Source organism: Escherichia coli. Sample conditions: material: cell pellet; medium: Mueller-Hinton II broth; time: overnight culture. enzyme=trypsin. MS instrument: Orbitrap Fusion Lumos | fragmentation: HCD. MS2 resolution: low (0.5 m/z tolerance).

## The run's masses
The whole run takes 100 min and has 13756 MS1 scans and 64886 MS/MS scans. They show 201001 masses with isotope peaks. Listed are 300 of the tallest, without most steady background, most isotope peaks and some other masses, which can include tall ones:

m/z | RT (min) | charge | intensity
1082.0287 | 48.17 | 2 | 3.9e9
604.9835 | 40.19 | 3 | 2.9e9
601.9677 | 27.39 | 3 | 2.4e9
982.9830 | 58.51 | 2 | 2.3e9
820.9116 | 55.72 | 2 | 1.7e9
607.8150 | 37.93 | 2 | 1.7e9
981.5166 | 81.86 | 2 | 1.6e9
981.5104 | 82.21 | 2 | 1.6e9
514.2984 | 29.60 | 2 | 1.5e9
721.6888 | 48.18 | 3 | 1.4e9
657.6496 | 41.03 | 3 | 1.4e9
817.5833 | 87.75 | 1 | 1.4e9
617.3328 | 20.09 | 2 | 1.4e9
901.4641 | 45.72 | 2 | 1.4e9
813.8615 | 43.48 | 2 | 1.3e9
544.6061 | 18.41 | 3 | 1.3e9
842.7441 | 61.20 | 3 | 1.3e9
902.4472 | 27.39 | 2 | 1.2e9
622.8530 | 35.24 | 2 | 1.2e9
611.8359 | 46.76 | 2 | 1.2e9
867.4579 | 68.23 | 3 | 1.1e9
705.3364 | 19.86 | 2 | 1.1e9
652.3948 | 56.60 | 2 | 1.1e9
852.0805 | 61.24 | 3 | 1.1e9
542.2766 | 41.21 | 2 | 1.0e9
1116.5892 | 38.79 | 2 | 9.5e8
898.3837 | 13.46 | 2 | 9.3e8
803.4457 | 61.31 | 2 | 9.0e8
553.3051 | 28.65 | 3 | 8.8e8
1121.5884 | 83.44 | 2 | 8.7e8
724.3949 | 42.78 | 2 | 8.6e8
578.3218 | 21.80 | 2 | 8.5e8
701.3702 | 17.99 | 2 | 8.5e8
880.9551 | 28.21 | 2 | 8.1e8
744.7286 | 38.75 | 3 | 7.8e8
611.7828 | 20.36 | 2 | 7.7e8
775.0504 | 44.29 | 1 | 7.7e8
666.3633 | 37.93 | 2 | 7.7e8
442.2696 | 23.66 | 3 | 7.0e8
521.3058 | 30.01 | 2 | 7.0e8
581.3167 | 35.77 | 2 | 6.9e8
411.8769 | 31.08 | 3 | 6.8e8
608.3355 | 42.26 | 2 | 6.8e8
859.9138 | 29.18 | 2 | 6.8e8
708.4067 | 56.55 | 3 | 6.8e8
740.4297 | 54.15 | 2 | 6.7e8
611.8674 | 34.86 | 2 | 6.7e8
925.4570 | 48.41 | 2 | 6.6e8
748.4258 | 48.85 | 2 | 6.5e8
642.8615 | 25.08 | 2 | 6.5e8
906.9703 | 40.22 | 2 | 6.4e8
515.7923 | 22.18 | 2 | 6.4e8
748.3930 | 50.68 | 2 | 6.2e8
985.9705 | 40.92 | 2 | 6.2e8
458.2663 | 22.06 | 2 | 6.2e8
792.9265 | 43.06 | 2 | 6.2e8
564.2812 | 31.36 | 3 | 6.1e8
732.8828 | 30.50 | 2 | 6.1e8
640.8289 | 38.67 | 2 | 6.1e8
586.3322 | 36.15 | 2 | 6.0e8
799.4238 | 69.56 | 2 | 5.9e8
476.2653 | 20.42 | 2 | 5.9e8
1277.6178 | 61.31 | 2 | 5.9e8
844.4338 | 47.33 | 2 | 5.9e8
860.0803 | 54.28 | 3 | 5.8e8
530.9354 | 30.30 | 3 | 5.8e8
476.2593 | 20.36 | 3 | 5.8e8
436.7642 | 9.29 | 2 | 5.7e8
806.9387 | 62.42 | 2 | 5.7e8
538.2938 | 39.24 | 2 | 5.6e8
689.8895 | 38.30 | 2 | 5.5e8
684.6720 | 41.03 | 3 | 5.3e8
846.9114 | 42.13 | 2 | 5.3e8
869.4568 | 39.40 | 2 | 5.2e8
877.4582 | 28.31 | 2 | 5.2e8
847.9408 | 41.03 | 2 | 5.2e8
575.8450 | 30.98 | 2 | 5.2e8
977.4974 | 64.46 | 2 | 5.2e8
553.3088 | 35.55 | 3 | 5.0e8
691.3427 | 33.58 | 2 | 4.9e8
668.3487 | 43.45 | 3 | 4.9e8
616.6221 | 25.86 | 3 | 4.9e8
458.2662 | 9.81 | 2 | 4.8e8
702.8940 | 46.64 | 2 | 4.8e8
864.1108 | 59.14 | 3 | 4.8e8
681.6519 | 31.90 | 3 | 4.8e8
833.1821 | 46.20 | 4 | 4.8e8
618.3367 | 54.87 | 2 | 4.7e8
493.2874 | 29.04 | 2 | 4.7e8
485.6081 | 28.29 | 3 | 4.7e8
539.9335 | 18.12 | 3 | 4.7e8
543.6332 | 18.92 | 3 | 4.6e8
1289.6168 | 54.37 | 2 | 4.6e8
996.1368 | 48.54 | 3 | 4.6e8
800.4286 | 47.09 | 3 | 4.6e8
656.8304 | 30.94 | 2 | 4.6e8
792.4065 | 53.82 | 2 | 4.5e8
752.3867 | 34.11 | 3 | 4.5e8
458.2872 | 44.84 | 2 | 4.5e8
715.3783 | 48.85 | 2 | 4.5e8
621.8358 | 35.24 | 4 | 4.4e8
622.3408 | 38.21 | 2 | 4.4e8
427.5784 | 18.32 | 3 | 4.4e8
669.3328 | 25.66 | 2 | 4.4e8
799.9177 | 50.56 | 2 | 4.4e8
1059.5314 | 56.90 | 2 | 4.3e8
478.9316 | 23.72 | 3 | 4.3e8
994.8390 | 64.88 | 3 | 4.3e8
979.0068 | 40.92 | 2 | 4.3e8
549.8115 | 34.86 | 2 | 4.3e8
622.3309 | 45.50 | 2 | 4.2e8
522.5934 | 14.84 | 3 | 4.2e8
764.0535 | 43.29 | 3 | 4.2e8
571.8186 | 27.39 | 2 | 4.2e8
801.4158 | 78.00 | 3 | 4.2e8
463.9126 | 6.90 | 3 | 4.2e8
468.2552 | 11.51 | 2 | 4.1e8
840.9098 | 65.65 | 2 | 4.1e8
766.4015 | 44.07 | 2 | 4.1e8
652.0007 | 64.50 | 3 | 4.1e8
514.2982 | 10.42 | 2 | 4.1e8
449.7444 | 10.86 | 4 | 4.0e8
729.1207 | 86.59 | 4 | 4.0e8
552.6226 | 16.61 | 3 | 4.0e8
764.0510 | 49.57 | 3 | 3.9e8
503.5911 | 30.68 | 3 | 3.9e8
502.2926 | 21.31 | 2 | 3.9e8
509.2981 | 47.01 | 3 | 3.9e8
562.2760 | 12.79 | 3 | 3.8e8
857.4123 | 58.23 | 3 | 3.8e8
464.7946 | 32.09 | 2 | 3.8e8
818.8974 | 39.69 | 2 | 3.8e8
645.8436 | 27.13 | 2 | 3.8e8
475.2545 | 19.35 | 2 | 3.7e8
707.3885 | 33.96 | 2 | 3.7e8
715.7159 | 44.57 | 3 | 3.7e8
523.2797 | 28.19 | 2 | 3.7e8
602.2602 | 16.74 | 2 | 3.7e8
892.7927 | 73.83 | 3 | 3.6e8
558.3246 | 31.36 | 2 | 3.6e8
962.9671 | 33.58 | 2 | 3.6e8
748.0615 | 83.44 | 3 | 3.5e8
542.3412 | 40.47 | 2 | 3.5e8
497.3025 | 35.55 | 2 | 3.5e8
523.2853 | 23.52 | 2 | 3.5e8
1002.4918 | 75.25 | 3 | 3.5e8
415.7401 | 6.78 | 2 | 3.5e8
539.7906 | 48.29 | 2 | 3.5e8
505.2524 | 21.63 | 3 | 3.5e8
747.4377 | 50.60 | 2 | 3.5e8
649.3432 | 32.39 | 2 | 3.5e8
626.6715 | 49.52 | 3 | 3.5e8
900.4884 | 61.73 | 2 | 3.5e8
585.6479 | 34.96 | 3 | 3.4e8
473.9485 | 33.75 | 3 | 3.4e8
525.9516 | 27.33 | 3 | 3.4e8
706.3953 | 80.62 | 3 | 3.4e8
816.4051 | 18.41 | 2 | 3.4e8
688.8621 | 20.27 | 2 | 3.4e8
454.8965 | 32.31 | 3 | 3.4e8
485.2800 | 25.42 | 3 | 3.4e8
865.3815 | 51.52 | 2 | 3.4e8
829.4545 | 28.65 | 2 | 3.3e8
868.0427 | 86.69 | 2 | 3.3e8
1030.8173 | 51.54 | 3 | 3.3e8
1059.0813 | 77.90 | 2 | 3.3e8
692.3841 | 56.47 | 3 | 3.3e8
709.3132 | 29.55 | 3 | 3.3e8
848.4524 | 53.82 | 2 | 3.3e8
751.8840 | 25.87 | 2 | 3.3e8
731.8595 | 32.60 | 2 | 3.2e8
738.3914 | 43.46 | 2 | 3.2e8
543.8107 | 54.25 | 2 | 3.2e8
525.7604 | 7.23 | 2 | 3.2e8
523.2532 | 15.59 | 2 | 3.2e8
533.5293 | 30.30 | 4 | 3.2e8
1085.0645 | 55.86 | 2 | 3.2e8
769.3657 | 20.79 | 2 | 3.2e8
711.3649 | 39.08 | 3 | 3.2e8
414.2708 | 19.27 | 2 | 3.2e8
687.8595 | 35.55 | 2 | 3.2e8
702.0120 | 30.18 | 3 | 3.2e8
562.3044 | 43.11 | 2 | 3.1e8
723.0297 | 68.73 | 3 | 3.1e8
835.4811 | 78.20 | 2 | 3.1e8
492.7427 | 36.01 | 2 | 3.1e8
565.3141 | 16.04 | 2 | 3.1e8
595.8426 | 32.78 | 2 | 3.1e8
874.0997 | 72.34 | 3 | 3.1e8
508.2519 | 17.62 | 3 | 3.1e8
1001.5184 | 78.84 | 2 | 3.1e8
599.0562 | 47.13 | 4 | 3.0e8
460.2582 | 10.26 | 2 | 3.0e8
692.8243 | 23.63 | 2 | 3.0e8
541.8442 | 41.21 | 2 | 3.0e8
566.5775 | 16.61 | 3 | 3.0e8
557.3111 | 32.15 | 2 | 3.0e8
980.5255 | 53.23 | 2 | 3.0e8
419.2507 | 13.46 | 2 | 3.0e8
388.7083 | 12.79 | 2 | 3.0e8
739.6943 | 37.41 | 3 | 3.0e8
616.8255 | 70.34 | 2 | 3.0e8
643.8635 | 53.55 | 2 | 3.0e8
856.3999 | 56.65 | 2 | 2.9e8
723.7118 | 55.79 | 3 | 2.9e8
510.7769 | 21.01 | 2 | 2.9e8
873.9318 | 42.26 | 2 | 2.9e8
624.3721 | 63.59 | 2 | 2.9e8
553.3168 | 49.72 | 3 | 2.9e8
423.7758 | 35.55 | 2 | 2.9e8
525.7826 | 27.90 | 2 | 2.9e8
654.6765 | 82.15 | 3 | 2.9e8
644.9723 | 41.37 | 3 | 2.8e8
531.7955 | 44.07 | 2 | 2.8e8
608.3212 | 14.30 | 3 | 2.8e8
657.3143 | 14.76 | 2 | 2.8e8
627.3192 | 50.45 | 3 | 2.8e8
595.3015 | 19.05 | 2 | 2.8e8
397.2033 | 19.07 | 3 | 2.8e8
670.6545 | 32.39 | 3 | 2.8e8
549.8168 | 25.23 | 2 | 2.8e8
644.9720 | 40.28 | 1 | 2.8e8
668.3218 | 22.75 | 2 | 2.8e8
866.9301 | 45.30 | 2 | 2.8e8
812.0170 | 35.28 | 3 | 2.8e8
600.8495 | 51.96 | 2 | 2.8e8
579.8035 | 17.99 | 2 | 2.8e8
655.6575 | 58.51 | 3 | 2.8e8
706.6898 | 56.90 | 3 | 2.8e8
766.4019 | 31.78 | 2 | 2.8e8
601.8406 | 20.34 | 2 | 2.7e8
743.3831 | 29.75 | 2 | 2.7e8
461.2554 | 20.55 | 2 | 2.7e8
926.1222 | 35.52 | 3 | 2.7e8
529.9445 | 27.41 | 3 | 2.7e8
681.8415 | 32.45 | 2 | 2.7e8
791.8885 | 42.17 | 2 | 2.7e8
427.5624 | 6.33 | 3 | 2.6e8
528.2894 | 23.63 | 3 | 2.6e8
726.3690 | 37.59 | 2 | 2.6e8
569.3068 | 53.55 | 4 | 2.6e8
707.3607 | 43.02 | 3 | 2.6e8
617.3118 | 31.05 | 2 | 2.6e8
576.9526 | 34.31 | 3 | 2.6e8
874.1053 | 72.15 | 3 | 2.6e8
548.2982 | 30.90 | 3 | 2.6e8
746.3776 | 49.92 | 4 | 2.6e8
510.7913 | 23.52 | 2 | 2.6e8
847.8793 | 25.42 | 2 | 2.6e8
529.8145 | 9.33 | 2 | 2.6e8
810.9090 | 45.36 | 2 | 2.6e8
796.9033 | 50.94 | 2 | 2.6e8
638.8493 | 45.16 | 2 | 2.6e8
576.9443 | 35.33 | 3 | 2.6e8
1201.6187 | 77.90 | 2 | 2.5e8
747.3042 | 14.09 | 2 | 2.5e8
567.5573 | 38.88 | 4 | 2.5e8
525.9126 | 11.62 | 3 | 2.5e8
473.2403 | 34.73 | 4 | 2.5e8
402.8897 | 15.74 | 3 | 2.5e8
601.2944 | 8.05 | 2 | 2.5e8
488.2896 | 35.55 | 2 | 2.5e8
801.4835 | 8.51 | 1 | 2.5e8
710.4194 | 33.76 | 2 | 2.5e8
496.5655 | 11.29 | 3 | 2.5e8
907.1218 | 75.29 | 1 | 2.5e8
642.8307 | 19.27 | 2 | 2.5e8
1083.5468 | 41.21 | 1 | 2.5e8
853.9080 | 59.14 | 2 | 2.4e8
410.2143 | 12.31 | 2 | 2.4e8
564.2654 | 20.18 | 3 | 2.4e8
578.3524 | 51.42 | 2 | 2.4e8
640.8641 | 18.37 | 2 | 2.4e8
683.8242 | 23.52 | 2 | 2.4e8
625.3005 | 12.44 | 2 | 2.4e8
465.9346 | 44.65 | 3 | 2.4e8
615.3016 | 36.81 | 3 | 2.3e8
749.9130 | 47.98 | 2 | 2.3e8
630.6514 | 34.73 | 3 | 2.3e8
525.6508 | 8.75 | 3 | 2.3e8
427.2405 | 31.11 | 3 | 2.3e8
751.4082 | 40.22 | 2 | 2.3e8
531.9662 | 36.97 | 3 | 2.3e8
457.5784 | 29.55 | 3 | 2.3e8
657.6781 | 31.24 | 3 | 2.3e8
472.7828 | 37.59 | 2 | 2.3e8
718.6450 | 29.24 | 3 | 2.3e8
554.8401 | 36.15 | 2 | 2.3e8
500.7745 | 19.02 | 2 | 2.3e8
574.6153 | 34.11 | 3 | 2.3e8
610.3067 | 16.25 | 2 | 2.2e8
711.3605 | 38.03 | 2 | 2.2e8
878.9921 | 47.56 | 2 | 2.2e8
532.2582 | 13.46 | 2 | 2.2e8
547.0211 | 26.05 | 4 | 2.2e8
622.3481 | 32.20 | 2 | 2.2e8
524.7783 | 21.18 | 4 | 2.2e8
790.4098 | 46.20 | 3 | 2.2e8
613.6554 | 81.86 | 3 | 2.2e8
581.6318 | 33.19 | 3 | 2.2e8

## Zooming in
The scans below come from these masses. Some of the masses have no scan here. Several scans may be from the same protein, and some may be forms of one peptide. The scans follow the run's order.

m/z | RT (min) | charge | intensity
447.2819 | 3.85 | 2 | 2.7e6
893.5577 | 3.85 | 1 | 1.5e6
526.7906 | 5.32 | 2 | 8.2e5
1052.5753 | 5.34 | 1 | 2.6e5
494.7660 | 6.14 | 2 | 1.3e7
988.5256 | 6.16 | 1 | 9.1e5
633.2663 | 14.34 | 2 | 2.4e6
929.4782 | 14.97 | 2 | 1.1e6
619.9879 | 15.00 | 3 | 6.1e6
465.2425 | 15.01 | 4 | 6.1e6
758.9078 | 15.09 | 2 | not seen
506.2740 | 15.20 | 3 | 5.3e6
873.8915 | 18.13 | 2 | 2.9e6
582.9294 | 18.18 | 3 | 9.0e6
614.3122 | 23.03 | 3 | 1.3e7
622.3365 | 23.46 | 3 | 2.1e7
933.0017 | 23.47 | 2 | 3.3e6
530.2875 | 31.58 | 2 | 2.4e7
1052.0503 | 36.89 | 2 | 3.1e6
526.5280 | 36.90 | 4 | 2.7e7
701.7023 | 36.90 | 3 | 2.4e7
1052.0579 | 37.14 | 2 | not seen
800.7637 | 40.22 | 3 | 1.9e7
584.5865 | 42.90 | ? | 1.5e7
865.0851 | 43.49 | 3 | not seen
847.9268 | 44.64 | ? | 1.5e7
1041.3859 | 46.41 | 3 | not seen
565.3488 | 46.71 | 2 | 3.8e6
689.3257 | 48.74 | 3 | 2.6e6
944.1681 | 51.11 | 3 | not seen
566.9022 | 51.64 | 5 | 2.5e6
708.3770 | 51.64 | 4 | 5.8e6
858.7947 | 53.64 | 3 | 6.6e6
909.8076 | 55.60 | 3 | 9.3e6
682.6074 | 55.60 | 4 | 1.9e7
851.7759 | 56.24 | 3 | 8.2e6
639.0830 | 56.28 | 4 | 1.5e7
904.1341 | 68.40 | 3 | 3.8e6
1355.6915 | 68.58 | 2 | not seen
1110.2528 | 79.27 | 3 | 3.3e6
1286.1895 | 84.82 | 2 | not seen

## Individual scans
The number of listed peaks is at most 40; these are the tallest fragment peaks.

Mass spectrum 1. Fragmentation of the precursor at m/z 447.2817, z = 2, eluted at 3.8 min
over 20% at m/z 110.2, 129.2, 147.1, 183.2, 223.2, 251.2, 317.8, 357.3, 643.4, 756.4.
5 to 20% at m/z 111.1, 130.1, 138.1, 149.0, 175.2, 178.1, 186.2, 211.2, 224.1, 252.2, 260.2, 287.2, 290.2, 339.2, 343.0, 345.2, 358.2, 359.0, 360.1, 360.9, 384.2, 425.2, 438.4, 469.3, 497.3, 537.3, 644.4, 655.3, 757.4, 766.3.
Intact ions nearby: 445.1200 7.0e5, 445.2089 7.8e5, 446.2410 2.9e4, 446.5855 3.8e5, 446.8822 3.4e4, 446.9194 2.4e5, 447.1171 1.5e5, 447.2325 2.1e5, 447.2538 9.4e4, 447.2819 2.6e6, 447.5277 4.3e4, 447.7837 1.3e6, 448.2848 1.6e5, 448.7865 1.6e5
Call: HITGKPIK (very high, 99%)
From: Signal recognition particle protein (ffh, P0AGD9)
Labelled peaks: 129.2 y(1)-H2O | 147.1 y(1) | 223.2 a(2) | 251.2 b(2) | 260.2 y(2) | 317.8 b(6)++ | 339.2 y(3)-H2O | 357.3 y(3) | 358.2 y(3) 13C | 438.4 parent-H2O++ | 537.3 b(5) | 643.4 y(6) | 644.4 y(6) 13C | 756.4 y(7) | 757.4 y(7) 13C

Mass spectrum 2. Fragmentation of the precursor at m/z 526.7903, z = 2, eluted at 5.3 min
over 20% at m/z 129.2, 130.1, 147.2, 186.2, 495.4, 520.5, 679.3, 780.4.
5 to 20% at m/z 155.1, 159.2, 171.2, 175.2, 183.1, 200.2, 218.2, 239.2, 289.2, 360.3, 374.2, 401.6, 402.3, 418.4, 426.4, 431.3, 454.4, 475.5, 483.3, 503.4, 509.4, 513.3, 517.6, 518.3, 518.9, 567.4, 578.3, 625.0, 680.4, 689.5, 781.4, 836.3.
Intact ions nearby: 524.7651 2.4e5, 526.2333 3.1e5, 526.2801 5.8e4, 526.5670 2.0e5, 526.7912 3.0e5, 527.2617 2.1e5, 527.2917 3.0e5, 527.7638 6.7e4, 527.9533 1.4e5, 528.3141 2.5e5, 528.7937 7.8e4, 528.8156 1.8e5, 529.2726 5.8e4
Call: SGKTTFAAAAK (very high, 99%)
From: Chaperone SurA (surA, P0ABZ8)
Labelled peaks: 129.2 y(1)-H2O | 147.2 y(1) | 200.2 y(2)-H2O | 218.2 y(2) | 289.2 y(3) | 360.3 y(4) | 374.2 b(4) | 431.3 y(5) | 483.3 y(10)++ | 578.3 y(6) | 679.3 y(7) | 780.4 y(8) | 781.4 y(8) 13C

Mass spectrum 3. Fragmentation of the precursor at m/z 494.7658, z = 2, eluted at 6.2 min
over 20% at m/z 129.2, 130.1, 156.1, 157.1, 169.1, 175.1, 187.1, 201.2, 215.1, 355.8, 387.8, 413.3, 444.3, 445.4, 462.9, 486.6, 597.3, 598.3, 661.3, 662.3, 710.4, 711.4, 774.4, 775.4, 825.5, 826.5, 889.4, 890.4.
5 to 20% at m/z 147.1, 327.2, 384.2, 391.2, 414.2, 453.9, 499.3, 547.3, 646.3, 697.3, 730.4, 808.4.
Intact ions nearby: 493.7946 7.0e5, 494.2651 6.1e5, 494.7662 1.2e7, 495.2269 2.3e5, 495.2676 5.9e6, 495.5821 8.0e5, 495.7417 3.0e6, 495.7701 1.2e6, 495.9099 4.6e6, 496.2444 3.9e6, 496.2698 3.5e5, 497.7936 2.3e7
Call: VDLNRPM(+15.99)K (very high, 99%)
From: Fumarate hydratase class I, anaerobic (fumB, P14407) (or a close relative)
Labelled peaks: 147.1 y(1) | 187.1 a(2) | 215.1 b(2) | 387.8 y(6)++ | 391.2 y(3) | 445.4 y(7)++ | 547.3 y(4) | 661.3 y(5) | 662.3 y(5) 13C | 774.4 y(6) | 775.4 y(6) 13C | 889.4 y(7) | 890.4 y(7) 13C

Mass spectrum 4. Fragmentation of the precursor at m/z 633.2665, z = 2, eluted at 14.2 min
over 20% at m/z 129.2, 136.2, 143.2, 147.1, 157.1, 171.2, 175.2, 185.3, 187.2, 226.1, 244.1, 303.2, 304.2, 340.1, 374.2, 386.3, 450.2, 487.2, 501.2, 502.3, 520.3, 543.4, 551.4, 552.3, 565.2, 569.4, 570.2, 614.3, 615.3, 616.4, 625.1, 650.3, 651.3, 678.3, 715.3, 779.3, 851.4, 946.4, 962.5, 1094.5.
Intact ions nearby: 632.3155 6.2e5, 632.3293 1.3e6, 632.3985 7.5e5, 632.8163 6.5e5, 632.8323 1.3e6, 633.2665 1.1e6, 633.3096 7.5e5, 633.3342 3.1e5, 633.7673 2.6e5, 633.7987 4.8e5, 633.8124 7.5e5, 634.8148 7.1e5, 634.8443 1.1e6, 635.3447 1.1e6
Call: (-17.03)-QNNM(+15.99)TLDQM(+15.99)R (very high, 99%)
From: Chaperone SurA (surA, P0ABZ8)
Labelled peaks: 157.1 y(1)-H2O | 175.2 y(1) | 226.1 b(2) | 340.1 b(3) | 450.2 y(3) | 487.2 b(4) | 565.2 y(4) | 678.3 y(5) | 779.3 y(6)

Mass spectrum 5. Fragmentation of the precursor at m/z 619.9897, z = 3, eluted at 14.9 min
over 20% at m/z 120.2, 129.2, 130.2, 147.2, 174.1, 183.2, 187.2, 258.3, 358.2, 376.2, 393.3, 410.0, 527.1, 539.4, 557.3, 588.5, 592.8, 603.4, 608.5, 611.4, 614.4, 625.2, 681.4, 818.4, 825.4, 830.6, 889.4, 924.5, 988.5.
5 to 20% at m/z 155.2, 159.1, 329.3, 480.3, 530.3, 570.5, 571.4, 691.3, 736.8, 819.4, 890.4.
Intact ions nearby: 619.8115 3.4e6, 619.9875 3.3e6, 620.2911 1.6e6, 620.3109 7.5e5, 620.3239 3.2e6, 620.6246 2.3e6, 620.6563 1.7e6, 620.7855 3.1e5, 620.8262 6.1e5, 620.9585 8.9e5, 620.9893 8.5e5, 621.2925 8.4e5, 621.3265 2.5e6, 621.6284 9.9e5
Call: QAGEGEAVKVDLNRPM(+15.99)K (high, 90%)
From: Fumarate hydratase class I, anaerobic (fumB, P14407)
Labelled peaks: 129.2 y(1)-H2O or b(3)++ | 147.2 y(1) | 358.2 a(4) | 530.3 y(4)-NH3 | 608.5 y(10)++ | 625.2 b(7)-H2O | 736.8 y(13)++ | 889.4 y(7) | 890.4 y(7) 13C | 988.5 y(8)

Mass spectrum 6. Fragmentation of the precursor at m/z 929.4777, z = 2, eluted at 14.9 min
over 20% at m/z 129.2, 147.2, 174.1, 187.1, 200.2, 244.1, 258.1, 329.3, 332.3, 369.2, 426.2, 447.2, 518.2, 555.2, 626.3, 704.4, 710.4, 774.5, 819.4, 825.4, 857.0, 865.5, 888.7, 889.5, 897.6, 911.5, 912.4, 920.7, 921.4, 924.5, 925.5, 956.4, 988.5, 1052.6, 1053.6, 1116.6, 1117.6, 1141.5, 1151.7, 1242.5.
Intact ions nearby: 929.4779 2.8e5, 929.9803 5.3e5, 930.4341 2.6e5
Same neutral mass as scan 5, at another charge and at about the same time. Recurring here: scan 5's y(1), y(7) and y(8).
Call: QAGEGEAVKVDLNRPM(+15.99)K (high, 90%)
From: Fumarate hydratase class I, anaerobic (fumB, P14407)
Labelled peaks: 129.2 y(1)-H2O | 147.2 y(1) | 200.2 b(2) | 369.2 b(4)-NH3 | 426.2 b(5)-NH3 | 555.2 b(6)-NH3 | 626.3 b(7)-NH3 | 774.5 y(6) | 865.5 y(16)++ | 889.5 y(7) | 920.7 parent-H2O++ | 988.5 y(8) | 1116.6 y(9) | 1117.6 y(9) 13C

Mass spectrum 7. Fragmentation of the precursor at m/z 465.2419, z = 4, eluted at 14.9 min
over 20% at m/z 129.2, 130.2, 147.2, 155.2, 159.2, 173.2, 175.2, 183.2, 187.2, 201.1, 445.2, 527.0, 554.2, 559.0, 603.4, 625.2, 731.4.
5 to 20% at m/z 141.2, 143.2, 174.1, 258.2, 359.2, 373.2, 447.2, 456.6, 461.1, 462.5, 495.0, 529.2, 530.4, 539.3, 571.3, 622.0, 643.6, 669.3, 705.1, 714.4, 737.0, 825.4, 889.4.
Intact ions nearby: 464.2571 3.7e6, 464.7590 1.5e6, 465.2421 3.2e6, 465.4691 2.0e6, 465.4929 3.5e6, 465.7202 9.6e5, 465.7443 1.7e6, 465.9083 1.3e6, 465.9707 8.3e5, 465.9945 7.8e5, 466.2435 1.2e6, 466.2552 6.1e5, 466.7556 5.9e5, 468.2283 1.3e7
The same neutral mass as scan 5, at another charge and at about the same time. The peaks in common include scan 5's y(1), y(7) and y(13)++.
Call: QAGEGEAVKVDLNRPM(+15.99)K (high, 90%)
From: Fumarate hydratase class I, anaerobic (fumB, P14407)
Labelled peaks: 129.2 y(1)-H2O or b(3)++ | 147.2 y(1) | 183.2 b(2)-NH3 | 373.2 y(3)-H2O or y(9)+++ | 461.1 parent-H2O++++ | 495.0 y(8)++ | 554.2 b(6)-H2O | 559.0 y(9)++ | 625.2 b(7)-H2O | 737.0 y(13)++ | 889.4 y(7)

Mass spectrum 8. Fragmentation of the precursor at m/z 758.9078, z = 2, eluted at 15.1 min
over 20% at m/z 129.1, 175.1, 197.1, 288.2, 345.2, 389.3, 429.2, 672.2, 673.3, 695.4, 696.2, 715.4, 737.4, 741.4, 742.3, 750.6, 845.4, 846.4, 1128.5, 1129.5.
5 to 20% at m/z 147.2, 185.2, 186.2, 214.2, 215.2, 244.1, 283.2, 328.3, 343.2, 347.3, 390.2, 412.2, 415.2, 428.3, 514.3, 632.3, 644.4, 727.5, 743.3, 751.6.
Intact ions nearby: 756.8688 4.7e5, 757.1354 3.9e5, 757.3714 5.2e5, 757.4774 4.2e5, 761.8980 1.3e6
Call: GRLTEDNVKDTLR (very high, 99%)
From: Signal recognition particle protein (ffh, P0AGD9)
Labelled peaks: 175.1 y(1) | 197.1 b(2)-NH3 | 214.2 b(2) | 288.2 y(2) | 389.3 y(3) | 390.2 y(3) 13C | 428.3 b(4) | 632.3 y(5) | 672.2 b(6) | 673.3 b(6) 13C | 845.4 y(7) | 846.4 y(7) 13C | 1128.5 b(10)

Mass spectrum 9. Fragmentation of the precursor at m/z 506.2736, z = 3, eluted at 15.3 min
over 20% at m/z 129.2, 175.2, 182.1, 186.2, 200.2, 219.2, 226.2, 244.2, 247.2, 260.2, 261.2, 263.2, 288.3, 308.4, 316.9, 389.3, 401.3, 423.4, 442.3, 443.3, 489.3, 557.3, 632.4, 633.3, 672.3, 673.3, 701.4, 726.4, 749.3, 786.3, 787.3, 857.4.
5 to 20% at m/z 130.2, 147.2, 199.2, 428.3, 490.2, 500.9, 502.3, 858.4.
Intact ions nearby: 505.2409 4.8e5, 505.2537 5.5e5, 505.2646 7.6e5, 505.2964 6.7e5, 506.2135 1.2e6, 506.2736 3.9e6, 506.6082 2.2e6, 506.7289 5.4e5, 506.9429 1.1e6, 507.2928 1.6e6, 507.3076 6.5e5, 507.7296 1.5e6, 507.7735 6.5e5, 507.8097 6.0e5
The same neutral mass as scan 8, at another charge and at about the same time. Recurring here: that scan's b(4), y(1), y(2), y(3) and y(5).
Call: GRLTEDNVKDTLR (very high, 99%)
From: Signal recognition particle protein (ffh, P0AGD9)
Labelled peaks: 175.2 y(1) | 186.2 a(2) | 288.3 y(2) | 316.9 y(5)++ | 389.3 y(3) | 423.4 y(7)++ | 428.3 b(4) | 557.3 b(5) | 632.4 y(5) | 633.3 y(5) 13C | 672.3 b(6) or b(12)++ | 786.3 b(7) | 787.3 b(7) 13C

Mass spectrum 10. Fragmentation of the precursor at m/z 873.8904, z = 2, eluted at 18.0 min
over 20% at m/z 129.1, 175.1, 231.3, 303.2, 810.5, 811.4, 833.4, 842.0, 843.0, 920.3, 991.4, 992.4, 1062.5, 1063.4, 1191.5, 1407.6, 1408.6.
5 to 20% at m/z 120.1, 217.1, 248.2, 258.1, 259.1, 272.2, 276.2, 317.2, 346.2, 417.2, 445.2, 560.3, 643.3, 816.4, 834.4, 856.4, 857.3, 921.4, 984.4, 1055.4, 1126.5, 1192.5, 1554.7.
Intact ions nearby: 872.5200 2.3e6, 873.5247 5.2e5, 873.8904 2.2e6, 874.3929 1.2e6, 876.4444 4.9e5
Call: KFSEEAASW(+3.99)M(+15.99)QEQR (high, 90%)
From: Chaperone SurA (surA, P0ABZ8)
Labelled peaks: 120.1 immonium F | 175.1 y(1) | 248.2 a(2) | 258.1 b(2)-H2O | 276.2 b(2) | 303.2 y(2) | 346.2 b(3)-NH3 | 560.3 y(4) | 833.4 b(8)-NH3 | 834.4 b(8)-NH3 13C | 984.4 y(7) | 1055.4 y(8) | 1126.5 y(9) | 1554.7 b(13)-H2O

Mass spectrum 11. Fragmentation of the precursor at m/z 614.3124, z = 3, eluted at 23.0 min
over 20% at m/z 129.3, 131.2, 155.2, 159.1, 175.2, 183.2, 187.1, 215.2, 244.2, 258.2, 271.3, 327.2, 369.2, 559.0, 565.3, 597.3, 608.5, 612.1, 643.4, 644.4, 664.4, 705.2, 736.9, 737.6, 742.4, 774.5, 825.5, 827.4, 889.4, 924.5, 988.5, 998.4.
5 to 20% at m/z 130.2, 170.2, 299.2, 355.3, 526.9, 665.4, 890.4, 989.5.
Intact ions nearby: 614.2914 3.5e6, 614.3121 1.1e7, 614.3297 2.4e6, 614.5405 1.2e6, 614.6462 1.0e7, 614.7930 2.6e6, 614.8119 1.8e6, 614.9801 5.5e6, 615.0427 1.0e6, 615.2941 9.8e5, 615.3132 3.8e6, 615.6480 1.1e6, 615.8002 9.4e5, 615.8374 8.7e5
Compared with scan 7, the neutral mass is about 17.02 Da lighter. Shared peaks include that scan's y(7), y(9)++ and y(13)++.
Call: (-17.03)-QAGEGEAVKVDLNRPM(+15.99)K (very high, 99%)
From: Fumarate hydratase class I, anaerobic (fumB, P14407)
Labelled peaks: 129.3 y(1)-H2O | 155.2 a(2) | 183.2 b(2) | 369.2 b(4) | 559.0 y(9)++ | 736.9 y(13)++ | 774.5 y(6) | 889.4 y(7) | 890.4 y(7) 13C | 988.5 y(8) | 989.5 y(8) 13C

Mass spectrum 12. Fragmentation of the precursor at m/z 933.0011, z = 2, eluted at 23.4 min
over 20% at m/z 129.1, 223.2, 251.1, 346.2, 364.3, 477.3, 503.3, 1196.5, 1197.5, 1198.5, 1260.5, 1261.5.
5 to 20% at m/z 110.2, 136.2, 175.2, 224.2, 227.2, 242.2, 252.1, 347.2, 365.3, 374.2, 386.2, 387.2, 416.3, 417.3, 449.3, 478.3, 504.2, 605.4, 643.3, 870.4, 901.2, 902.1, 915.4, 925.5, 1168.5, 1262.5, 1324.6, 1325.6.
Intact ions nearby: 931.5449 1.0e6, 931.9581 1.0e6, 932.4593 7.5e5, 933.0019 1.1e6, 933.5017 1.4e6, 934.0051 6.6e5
Call: HILLKPSPIM(+15.99)TDEQAR (high, 90%)
From: Chaperone SurA (surA, P0ABZ8)
Labelled peaks: 175.2 y(1) | 223.2 a(2) | 251.1 b(2) | 346.2 b(3)-H2O | 364.3 b(3) | 365.3 b(3) 13C | 374.2 y(3) | 449.3 a(4) | 477.3 b(4) | 503.3 y(4) | 504.2 y(4) 13C | 605.4 b(5) | 1260.5 y(11) | 1261.5 y(11) 13C

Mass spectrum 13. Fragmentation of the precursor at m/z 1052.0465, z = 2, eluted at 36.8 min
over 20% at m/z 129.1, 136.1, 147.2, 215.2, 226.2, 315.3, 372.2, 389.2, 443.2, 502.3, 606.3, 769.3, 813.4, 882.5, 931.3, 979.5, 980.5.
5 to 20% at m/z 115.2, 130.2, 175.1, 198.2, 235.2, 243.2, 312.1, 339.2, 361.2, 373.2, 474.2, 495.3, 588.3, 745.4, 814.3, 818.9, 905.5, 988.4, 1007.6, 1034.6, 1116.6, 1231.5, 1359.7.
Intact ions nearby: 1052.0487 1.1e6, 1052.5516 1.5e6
Call: ELPQYIKDHPIYYAGPAK (very high, 99%)
From: Fumarate hydratase class I, anaerobic (fumB, P14407)
Labelled peaks: 129.1 y(1)-H2O | 136.1 immonium Y | 147.2 y(1) | 215.2 a(2) | 243.2 b(2) | 312.1 a(3) | 315.3 y(3) | 372.2 y(4) | 373.2 y(4) 13C | 443.2 y(5) | 588.3 y(6)-H2O | 606.3 y(6) | 769.3 y(7) | 882.5 y(8) | 931.3 y(16)++ | 979.5 y(9) | 980.5 y(9) 13C | 1116.6 y(10) | 1231.5 y(11) | 1359.7 y(12)

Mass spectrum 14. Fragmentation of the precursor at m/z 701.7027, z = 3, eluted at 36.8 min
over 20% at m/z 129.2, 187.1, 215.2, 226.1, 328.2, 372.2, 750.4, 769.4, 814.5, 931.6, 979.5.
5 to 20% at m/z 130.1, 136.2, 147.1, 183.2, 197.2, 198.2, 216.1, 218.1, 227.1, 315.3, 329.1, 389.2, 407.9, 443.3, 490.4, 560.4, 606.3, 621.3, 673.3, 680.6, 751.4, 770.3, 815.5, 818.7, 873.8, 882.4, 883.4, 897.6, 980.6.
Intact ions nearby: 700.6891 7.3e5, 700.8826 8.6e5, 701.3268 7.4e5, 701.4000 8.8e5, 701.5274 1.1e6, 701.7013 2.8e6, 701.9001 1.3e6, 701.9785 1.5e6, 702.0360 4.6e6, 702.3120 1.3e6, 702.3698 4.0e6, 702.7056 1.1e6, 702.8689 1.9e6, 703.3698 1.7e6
Same neutral mass as scan 13, at another charge and at about the same time. Recurring here: that scan's y(1), y(3), y(4), y(5), y(6), y(7) and y(9).
Call: ELPQYIKDHPIYYAGPAK (very high, 99%)
From: Fumarate hydratase class I, anaerobic (fumB, P14407)
Labelled peaks: 129.2 y(1)-H2O | 136.2 immonium Y | 147.1 y(1) | 215.2 a(2) | 218.1 y(2) | 315.3 y(3) | 372.2 y(4) | 443.3 y(5) | 490.4 y(9)++ | 606.3 y(6) | 621.3 y(16)+++ | 680.6 y(12)++ | 769.4 y(7) | 770.3 y(7) 13C | 818.7 y(14)++ | 882.4 y(8) or y(15)++ | 979.5 y(9) | 980.6 y(9) 13C

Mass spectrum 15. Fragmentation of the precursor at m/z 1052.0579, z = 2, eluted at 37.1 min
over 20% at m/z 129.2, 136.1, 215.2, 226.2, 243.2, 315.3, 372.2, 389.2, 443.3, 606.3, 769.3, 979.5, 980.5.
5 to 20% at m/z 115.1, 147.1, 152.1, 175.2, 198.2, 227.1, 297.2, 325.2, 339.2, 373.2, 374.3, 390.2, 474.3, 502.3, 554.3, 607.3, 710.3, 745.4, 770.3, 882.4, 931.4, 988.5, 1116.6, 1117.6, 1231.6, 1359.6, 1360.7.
Same neutral mass as scan 14, in a different charge state and at about the same time. The peaks in common include that scan's y(1), y(3), y(4), y(5), y(6), y(7) and y(9).
Call: ELPQYIKDHPIYYAGPAK (high, 90%)
From: Fumarate hydratase class I, anaerobic (fumB, P14407)
Labelled peaks: 129.2 y(1)-H2O | 136.1 immonium Y | 147.1 y(1) | 215.2 a(2) | 243.2 b(2) | 297.2 y(3)-H2O | 315.3 y(3) | 372.2 y(4) | 373.2 y(4) 13C | 443.3 y(5) | 606.3 y(6) | 769.3 y(7) | 882.4 y(8) | 979.5 y(9) | 980.5 y(9) 13C | 1116.6 y(10) | 1117.6 y(10) 13C | 1231.6 y(11) | 1359.6 y(12) | 1360.7 y(12) 13C

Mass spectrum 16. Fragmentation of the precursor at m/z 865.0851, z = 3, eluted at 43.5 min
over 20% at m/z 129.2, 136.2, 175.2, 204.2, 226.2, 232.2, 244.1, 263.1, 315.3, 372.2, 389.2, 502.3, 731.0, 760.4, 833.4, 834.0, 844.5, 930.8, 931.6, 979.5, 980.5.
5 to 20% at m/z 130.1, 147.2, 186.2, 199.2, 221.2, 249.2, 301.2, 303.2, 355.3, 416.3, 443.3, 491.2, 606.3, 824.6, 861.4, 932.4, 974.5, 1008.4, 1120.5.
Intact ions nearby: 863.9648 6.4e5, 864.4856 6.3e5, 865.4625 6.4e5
Call: M(+15.99)DNGEGLPQYIKDHPIYYAGPAK (high, 90%)
From: a variant or close relative of Fumarate hydratase class I, anaerobic (fumB, P14407)
Labelled peaks: 129.2 y(1)-H2O | 136.2 immonium Y | 147.2 y(1) | 263.1 b(2) | 315.3 y(3) | 355.3 y(4)-NH3 | 372.2 y(4) | 443.3 y(5) | 606.3 y(6) | 760.4 b(20)+++ | 930.8 y(16)++ | 979.5 y(9) | 980.5 y(9) 13C

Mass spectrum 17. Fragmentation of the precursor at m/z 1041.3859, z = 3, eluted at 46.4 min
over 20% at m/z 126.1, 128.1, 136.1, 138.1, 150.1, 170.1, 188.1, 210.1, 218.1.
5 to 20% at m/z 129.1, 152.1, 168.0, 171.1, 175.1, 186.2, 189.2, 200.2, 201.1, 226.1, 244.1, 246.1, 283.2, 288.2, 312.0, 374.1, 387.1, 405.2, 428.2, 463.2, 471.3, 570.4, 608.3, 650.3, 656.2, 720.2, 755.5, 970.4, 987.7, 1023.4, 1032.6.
Call: no confident match

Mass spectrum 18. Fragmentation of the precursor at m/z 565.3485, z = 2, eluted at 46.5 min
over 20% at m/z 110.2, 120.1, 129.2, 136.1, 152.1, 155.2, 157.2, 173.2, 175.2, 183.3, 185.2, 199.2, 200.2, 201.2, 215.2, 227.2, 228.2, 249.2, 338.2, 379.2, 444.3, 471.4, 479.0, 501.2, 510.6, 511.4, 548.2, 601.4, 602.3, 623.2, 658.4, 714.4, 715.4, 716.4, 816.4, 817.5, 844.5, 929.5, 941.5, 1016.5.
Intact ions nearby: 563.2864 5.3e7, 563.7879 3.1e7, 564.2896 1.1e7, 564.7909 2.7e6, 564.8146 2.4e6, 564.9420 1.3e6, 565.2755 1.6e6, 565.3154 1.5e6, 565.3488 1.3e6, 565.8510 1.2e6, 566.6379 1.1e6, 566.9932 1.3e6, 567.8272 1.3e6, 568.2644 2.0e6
Call: LSLTGTIIVGR (very high, 99%)
From: Fumarate hydratase class I, anaerobic (fumB, P14407)
Labelled peaks: 157.2 y(1)-H2O | 173.2 a(2) | 175.2 y(1) | 183.3 b(2)-H2O | 201.2 b(2) | 215.2 y(2)-NH3 | 444.3 y(4) | 658.4 y(6) | 715.4 y(7) | 716.4 y(7) 13C | 816.4 y(8) | 817.5 y(8) 13C | 929.5 y(9) | 1016.5 y(10)

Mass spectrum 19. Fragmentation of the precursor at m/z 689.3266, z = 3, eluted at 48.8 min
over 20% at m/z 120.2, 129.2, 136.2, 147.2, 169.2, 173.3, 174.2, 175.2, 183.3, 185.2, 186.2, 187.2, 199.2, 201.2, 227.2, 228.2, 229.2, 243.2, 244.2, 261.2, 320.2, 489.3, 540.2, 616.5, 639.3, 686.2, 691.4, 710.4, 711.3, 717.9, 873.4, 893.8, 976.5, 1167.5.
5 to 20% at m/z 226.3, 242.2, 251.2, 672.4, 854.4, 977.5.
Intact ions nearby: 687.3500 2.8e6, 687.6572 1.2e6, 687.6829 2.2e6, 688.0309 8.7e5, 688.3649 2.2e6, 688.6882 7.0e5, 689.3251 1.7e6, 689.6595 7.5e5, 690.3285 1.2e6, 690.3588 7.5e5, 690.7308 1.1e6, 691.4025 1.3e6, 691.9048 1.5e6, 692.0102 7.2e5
Call: HLEC(+57.02)VAYPELGM(+15.99)EAIW(+3.99)K (high, 85%)
From: Fumarate hydratase class I, anaerobic (fumB, P14407)
Labelled peaks: 129.2 y(1)-H2O | 136.2 immonium Y | 147.2 y(1) | 169.2 y(2)++ | 251.2 b(2) | 261.2 y(4)++ | 320.2 b(5)++ or y(2)-NH3 | 540.2 b(4) | 639.3 b(5) | 710.4 b(6) | 711.3 b(6) 13C | 854.4 y(7) | 873.4 b(7)

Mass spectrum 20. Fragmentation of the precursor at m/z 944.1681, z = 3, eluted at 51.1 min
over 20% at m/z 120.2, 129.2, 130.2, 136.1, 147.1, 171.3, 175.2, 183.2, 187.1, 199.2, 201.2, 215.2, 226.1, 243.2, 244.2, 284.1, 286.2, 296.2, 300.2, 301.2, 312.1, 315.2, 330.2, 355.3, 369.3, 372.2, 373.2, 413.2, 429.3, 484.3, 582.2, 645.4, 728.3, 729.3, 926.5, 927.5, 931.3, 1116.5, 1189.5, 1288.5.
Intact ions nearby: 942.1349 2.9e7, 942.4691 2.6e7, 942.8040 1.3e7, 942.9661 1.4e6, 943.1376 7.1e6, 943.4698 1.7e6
Call: ELIDAGKELPQYIKDHPIYYAGPAK at M+1 (high, 85%)
From: Fumarate hydratase class I, anaerobic (fumB, P14407)
Labelled peaks: 136.1 immonium Y | 147.1 y(1) | 215.2 a(2) | 243.2 b(2) | 315.2 y(3) | 372.2 y(4) | 931.3 y(16)++ | 1116.5 y(10)

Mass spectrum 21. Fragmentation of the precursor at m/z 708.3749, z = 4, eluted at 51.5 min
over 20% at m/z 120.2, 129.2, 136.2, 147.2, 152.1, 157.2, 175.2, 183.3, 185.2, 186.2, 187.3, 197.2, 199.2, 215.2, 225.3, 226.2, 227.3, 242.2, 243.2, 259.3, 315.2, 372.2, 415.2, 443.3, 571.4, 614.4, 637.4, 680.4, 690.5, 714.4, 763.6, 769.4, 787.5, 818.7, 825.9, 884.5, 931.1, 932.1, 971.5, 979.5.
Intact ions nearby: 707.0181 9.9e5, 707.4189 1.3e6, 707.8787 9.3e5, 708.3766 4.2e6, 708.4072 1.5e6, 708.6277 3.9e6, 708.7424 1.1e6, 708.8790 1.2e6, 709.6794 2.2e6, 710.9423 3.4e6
Call: ELIDAGKELPQYIKDHPIYYAGPAK at M+1 (high, 85%)
From: Fumarate hydratase class I, anaerobic (fumB, P14407)
Labelled peaks: 129.2 y(1)-H2O | 136.2 immonium Y | 147.2 y(1) | 215.2 a(2) | 225.3 b(2)-H2O | 243.2 b(2) | 315.2 y(3) | 372.2 y(4) | 443.3 y(5) | 571.4 a(6) | 680.4 y(12)++ | 763.6 y(20)+++ | 769.4 y(7) | 787.5 y(21)+++ | 818.7 y(14)++ | 825.9 y(22)+++ | 931.1 y(16)++ | 979.5 y(9)

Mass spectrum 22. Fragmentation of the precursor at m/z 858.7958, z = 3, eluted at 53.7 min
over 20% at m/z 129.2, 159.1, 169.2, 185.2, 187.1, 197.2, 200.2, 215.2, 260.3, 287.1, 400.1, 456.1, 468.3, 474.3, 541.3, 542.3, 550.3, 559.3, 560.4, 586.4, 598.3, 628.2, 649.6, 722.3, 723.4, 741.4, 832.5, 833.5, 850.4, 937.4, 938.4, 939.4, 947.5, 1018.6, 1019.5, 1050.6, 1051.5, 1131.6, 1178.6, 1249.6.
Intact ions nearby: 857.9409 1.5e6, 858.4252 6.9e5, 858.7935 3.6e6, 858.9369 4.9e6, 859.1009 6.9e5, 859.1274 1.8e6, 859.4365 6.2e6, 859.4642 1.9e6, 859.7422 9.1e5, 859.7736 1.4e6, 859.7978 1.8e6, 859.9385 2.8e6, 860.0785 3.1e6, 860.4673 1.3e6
Call: VDLNRPM(+15.99)KEILAQLSQYPVSTR (high, 90%)
From: Fumarate hydratase class I, anaerobic (fumB, P14407) (or a close relative)
Labelled peaks: 187.1 a(2) | 197.2 b(2)-H2O | 215.2 b(2) | 550.3 b(9)++ | 559.3 y(5) | 560.4 y(5) 13C | 598.3 b(5) | 722.3 y(6) | 723.4 y(6) 13C | 832.5 y(7)-H2O | 833.5 y(7)-NH3 | 850.4 y(7) | 937.4 y(8) | 938.4 y(8) 13C | 1050.6 y(9) | 1051.5 y(9) 13C | 1178.6 y(10) | 1249.6 y(11)

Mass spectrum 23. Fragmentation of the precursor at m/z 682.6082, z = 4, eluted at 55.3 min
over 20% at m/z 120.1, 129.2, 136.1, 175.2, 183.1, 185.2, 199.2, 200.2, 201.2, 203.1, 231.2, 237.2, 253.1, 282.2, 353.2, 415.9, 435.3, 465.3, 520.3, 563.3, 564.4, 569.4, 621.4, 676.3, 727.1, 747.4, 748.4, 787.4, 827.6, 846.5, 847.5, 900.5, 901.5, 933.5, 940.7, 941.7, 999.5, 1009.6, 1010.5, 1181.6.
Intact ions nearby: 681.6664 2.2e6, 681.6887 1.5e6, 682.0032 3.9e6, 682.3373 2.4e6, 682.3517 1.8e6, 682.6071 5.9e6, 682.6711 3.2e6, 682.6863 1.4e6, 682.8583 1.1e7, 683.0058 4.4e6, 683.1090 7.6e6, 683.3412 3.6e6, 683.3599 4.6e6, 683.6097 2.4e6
Call: QVAAILHDPEASENDKYVALQFLR (high, 90%)
From: Fumarate hydratase class I, anaerobic (fumB, P14407)
Labelled peaks: 120.1 immonium F | 136.1 immonium Y | 175.2 y(1) | 200.2 a(2) | 282.2 y(4)++ or b(3)-NH3 | 353.2 b(4)-NH3 | 435.3 y(3) | 465.3 b(5)-H2O | 563.3 y(4) | 569.4 y(9)++ | 676.3 y(5) | 747.4 y(6) | 827.6 y(14)++ | 846.5 y(7) | 940.7 y(16)++ | 1009.6 y(8) | 1010.5 y(8) 13C

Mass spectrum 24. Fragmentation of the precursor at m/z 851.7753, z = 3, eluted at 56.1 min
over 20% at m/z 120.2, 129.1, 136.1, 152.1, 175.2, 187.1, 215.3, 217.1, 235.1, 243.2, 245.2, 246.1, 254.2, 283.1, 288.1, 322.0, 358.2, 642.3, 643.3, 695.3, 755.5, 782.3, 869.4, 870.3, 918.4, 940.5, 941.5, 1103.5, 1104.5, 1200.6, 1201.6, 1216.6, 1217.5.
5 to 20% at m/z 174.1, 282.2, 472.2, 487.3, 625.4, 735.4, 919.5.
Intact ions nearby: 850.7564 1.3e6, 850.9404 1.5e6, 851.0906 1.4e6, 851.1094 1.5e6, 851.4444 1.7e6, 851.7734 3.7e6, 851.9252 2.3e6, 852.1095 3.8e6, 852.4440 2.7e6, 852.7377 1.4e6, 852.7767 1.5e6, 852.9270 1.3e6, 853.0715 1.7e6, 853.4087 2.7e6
Call: EGIW(+3.99)IEKLEHNPGQYIPQELR (low, 40%)
From: Fumarate hydratase class I, anaerobic (fumB, P14407), if the peptide is right
Labelled peaks: 136.1 immonium Y | 175.2 y(1) | 187.1 b(2) | 283.1 b(3)-NH3 | 288.1 y(2) | 322.0 y(5)++ | 472.2 b(4)-H2O | 487.3 b(8)++ | 625.4 y(5)-NH3 | 642.3 y(5) | 643.3 y(5) 13C | 755.5 y(6) | 782.3 y(13)-NH3++ or y(13)-H2O++ | 918.4 y(7) | 919.5 y(7) 13C | 1103.5 y(9) | 1104.5 y(9) 13C | 1200.6 y(10) | 1201.6 y(10) 13C

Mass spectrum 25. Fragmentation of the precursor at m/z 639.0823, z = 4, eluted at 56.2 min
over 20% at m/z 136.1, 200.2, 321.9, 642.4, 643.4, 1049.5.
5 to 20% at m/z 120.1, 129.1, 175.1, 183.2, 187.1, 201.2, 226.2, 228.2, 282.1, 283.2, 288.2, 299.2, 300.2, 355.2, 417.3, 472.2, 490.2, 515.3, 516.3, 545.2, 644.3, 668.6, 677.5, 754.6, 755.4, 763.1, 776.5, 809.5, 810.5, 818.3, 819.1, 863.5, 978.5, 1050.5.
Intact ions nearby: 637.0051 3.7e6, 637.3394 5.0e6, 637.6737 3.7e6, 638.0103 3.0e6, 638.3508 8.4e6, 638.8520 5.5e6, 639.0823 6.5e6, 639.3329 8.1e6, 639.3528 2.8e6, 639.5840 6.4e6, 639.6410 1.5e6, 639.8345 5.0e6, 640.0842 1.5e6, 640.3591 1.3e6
Call: EGIW(+3.99)IEKLEHNPGQYIPQELR (high, 90%)
From: Fumarate hydratase class I, anaerobic (fumB, P14407)
Labelled peaks: 136.1 immonium Y | 175.1 y(1) | 187.1 b(2) | 282.1 b(3)-H2O | 283.2 b(3)-NH3 | 288.2 y(2) | 300.2 b(3) | 321.9 y(5)++ | 417.3 y(3) | 472.2 b(4)-H2O | 490.2 b(4) | 545.2 y(4) | 642.4 y(5) | 643.4 y(5) 13C | 668.6 b(11)-H2O++ | 677.5 b(11)++ | 754.6 b(13)++ | 809.5 b(14)-H2O++

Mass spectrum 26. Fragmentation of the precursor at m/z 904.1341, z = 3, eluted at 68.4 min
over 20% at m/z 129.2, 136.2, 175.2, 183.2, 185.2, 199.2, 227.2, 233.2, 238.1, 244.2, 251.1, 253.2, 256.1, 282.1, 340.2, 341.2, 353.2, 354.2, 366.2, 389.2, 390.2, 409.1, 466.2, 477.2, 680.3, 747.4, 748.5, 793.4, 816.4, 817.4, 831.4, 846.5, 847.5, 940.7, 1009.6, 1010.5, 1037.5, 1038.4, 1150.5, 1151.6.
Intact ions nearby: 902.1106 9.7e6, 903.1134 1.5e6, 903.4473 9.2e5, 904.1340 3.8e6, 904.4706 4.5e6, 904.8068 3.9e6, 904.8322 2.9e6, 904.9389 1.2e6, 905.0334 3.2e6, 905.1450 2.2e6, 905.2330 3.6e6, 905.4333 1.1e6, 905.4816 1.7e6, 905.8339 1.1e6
Against scan 23, the neutral mass is about 17.02 Da lighter. The peaks in common include scan 23's y(1), y(6), y(7), y(8) and y(16)++.
Call: (-17.03)-QVAAILHDPEASENDKYVALQFLR (high, 90%)
From: Fumarate hydratase class I, anaerobic (fumB, P14407)
Labelled peaks: 136.2 immonium Y | 175.2 y(1) | 183.2 a(2) | 282.1 b(3) | 353.2 b(4) | 354.2 b(4) 13C | 466.2 b(5) | 747.4 y(6) | 831.4 b(8) | 846.5 y(7) | 847.5 y(7) 13C | 940.7 y(16)++ | 1009.6 y(8) | 1010.5 y(8) 13C

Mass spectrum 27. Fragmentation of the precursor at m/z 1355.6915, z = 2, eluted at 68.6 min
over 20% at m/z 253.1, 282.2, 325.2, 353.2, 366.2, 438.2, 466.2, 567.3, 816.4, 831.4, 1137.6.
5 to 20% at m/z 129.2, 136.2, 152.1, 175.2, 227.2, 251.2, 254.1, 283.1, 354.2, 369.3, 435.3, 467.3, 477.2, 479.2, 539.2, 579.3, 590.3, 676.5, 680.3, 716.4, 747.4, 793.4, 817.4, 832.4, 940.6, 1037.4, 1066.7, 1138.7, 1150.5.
Same neutral mass as scan 26, in a different charge state and at about the same time. Shared peaks include scan 26's b(3), b(4), b(5), b(8), y(1), y(6) and y(16)++.
Call: (-17.03)-QVAAILHDPEASENDKYVALQFLR (high, 90%)
From: Fumarate hydratase class I, anaerobic (fumB, P14407)
Labelled peaks: 136.2 immonium Y | 175.2 y(1) | 282.2 b(3) | 325.2 a(4) | 353.2 b(4) | 354.2 b(4) 13C | 435.3 y(3) | 438.2 a(5) | 466.2 b(5) | 467.3 b(5) 13C | 579.3 b(6) | 676.5 y(5) | 716.4 b(7) | 747.4 y(6) | 831.4 b(8) | 832.4 b(8) 13C | 940.6 y(16)++ | 1066.7 y(18)++ | 1137.6 y(9) | 1138.7 y(9) 13C

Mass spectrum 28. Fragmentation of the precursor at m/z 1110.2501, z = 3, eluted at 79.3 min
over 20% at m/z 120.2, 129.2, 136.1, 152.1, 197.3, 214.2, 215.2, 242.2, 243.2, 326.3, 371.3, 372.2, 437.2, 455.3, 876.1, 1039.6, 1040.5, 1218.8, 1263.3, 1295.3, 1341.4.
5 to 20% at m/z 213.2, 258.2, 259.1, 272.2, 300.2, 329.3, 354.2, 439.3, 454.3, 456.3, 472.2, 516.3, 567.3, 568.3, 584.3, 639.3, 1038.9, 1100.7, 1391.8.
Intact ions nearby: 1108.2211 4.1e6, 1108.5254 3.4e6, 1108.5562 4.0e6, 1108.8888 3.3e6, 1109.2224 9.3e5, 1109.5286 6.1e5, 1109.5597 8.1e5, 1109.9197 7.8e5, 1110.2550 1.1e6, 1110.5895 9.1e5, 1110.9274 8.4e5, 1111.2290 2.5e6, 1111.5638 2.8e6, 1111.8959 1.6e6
Call: QLETLAEQVGVDFFPSDVGQKPVDIVNAALK at M+1 (low, 50%); alternatively QLETLAEQ(+0.98)VGVDFFPSDVGQKPVDIVNAALK (very low, 15%); alternatively Q(+0.98)LETLAEQVGVDFFPSDVGQKPVDIVNAALK (very low, 10%); alternatively QLETLAEQVGVDFFPSDVGQ(+0.98)KPVDIVNAALK (very low, 10%)
From: Signal recognition particle protein (ffh, P0AGD9)
Labelled peaks (best match): 120.2 immonium F | 214.2 a(2) | 242.2 b(2) or y(2)-H2O | 243.2 y(2)-NH3 | 354.2 b(3)-NH3 | 371.3 b(3) | 454.3 b(4)-H2O | 455.3 b(4)-NH3 | 472.2 b(4) | 516.3 y(5) | 567.3 b(5)-H2O | 584.3 y(11)++ or y(17)+++ | 639.3 b(6)-NH3 | 876.1 y(17)++ | 1039.6 y(10) | 1040.5 y(10) 13C | 1263.3 y(24)-H2O++

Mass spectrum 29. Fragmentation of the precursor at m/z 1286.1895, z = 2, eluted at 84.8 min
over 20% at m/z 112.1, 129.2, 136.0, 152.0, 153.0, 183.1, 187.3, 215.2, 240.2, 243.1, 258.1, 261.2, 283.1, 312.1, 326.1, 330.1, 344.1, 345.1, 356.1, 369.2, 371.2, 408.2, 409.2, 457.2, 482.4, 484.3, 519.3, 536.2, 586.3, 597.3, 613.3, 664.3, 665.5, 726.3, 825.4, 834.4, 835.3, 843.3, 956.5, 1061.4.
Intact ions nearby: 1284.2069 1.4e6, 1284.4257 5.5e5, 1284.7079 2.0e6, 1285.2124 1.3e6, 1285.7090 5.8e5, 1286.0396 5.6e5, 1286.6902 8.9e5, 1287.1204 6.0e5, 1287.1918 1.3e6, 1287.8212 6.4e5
Call: DVELEKELLIEAQNLGLGAQFGGK (very high, 99%)
From: a variant or close relative of Fumarate hydratase class I, anaerobic (fumB, P14407)
Labelled peaks: 215.2 b(2) | 243.1 y(3)-H2O | 261.2 y(3) | 326.1 b(3)-H2O | 344.1 b(3) | 408.2 y(4) | 457.2 b(4) | 519.3 y(5)-NH3 | 536.2 y(5) | 586.3 b(5) | 664.3 y(7) | 665.5 y(7) 13C | 825.4 b(7)-H2O | 834.4 y(9) | 835.3 y(9) 13C | 843.3 b(7) | 956.5 b(8) | 1061.4 y(11)

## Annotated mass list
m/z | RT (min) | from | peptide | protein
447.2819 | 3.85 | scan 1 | HITGKPIK | ffh
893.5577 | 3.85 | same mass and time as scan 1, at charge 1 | HITGKPIK | ffh
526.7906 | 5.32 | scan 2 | SGKTTFAAAAK | surA
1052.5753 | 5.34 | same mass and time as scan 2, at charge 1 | SGKTTFAAAAK | surA
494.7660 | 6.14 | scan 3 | VDLNRPM(+15.99)K | fumB (or a close relative)
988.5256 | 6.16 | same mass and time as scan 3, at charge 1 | VDLNRPM(+15.99)K | fumB (or a close relative)
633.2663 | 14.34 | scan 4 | (-17.03)-QNNM(+15.99)TLDQM(+15.99)R | surA
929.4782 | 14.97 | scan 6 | QAGEGEAVKVDLNRPM(+15.99)K | fumB
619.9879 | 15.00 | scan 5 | QAGEGEAVKVDLNRPM(+15.99)K | fumB
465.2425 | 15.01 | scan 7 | QAGEGEAVKVDLNRPM(+15.99)K | fumB
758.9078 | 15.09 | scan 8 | GRLTEDNVKDTLR | ffh
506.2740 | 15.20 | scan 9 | GRLTEDNVKDTLR | ffh
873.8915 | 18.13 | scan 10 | KFSEEAASW(+3.99)M(+15.99)QEQR | surA
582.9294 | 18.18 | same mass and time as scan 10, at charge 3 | KFSEEAASW(+3.99)M(+15.99)QEQR | surA
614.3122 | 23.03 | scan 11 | (-17.03)-QAGEGEAVKVDLNRPM(+15.99)K | fumB
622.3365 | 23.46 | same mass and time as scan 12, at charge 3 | HILLKPSPIM(+15.99)TDEQAR | surA
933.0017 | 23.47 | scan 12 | HILLKPSPIM(+15.99)TDEQAR | surA
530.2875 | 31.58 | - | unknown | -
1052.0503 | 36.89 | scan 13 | ELPQYIKDHPIYYAGPAK | fumB
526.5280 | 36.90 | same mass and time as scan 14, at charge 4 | ELPQYIKDHPIYYAGPAK | fumB
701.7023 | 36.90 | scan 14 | ELPQYIKDHPIYYAGPAK | fumB
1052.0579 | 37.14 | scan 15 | ELPQYIKDHPIYYAGPAK | fumB
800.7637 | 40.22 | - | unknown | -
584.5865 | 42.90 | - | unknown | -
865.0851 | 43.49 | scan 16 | M(+15.99)DNGEGLPQYIKDHPIYYAGPAK | a variant or close relative of fumB
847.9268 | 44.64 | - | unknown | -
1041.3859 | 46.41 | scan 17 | unknown | -
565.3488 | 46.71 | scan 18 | LSLTGTIIVGR | fumB
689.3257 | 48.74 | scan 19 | HLEC(+57.02)VAYPELGM(+15.99)EAIW(+3.99)K | fumB
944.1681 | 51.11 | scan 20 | ELIDAGKELPQYIKDHPIYYAGPAK at M+1 | fumB
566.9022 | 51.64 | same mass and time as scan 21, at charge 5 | ELIDAGKELPQYIKDHPIYYAGPAK at M+1 | fumB
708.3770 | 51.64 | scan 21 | ELIDAGKELPQYIKDHPIYYAGPAK at M+1 | fumB
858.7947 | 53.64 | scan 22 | VDLNRPM(+15.99)KEILAQLSQYPVSTR | fumB (or a close relative)
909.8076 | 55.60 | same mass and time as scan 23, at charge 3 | QVAAILHDPEASENDKYVALQFLR | fumB
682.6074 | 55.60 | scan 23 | QVAAILHDPEASENDKYVALQFLR | fumB
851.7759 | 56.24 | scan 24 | EGIW(+3.99)IEKLEHNPGQYIPQELR (only a guess) | fumB, if the peptide is right
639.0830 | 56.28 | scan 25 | EGIW(+3.99)IEKLEHNPGQYIPQELR | fumB
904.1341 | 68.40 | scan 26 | (-17.03)-QVAAILHDPEASENDKYVALQFLR | fumB
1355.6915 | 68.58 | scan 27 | (-17.03)-QVAAILHDPEASENDKYVALQFLR | fumB
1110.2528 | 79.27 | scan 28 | QLETLAEQVGVDFFPSDVGQKPVDIVNAALK at M+1 (modification uncertain) | ffh
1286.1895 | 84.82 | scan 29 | DVELEKELLIEAQNLGLGAQFGGK | a variant or close relative of fumB

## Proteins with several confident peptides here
- Scans 1, 8, 9 and 28: 3 peptides of Signal recognition particle protein (ffh, P0AGD9). These scans cover residues 20-32, 147-177 and 264-271 of its 453 residues.
- Scans 2, 4, 10 and 12: 4 peptides of Chaperone SurA (surA, P0ABZ8). These scans cover residues 106-115, 289-304, 316-326 and 405-418 of its 428 residues.
- Scans 3, 5, 6, 7, 11, 13, 14, 15, 16, 18, 19, 20, 21, 22, 23, 25, 26, 27 and 29: 11 peptides of Fumarate hydratase class I, anaerobic (fumB, P14407) or of its close relatives. Scan 24 may belong here too.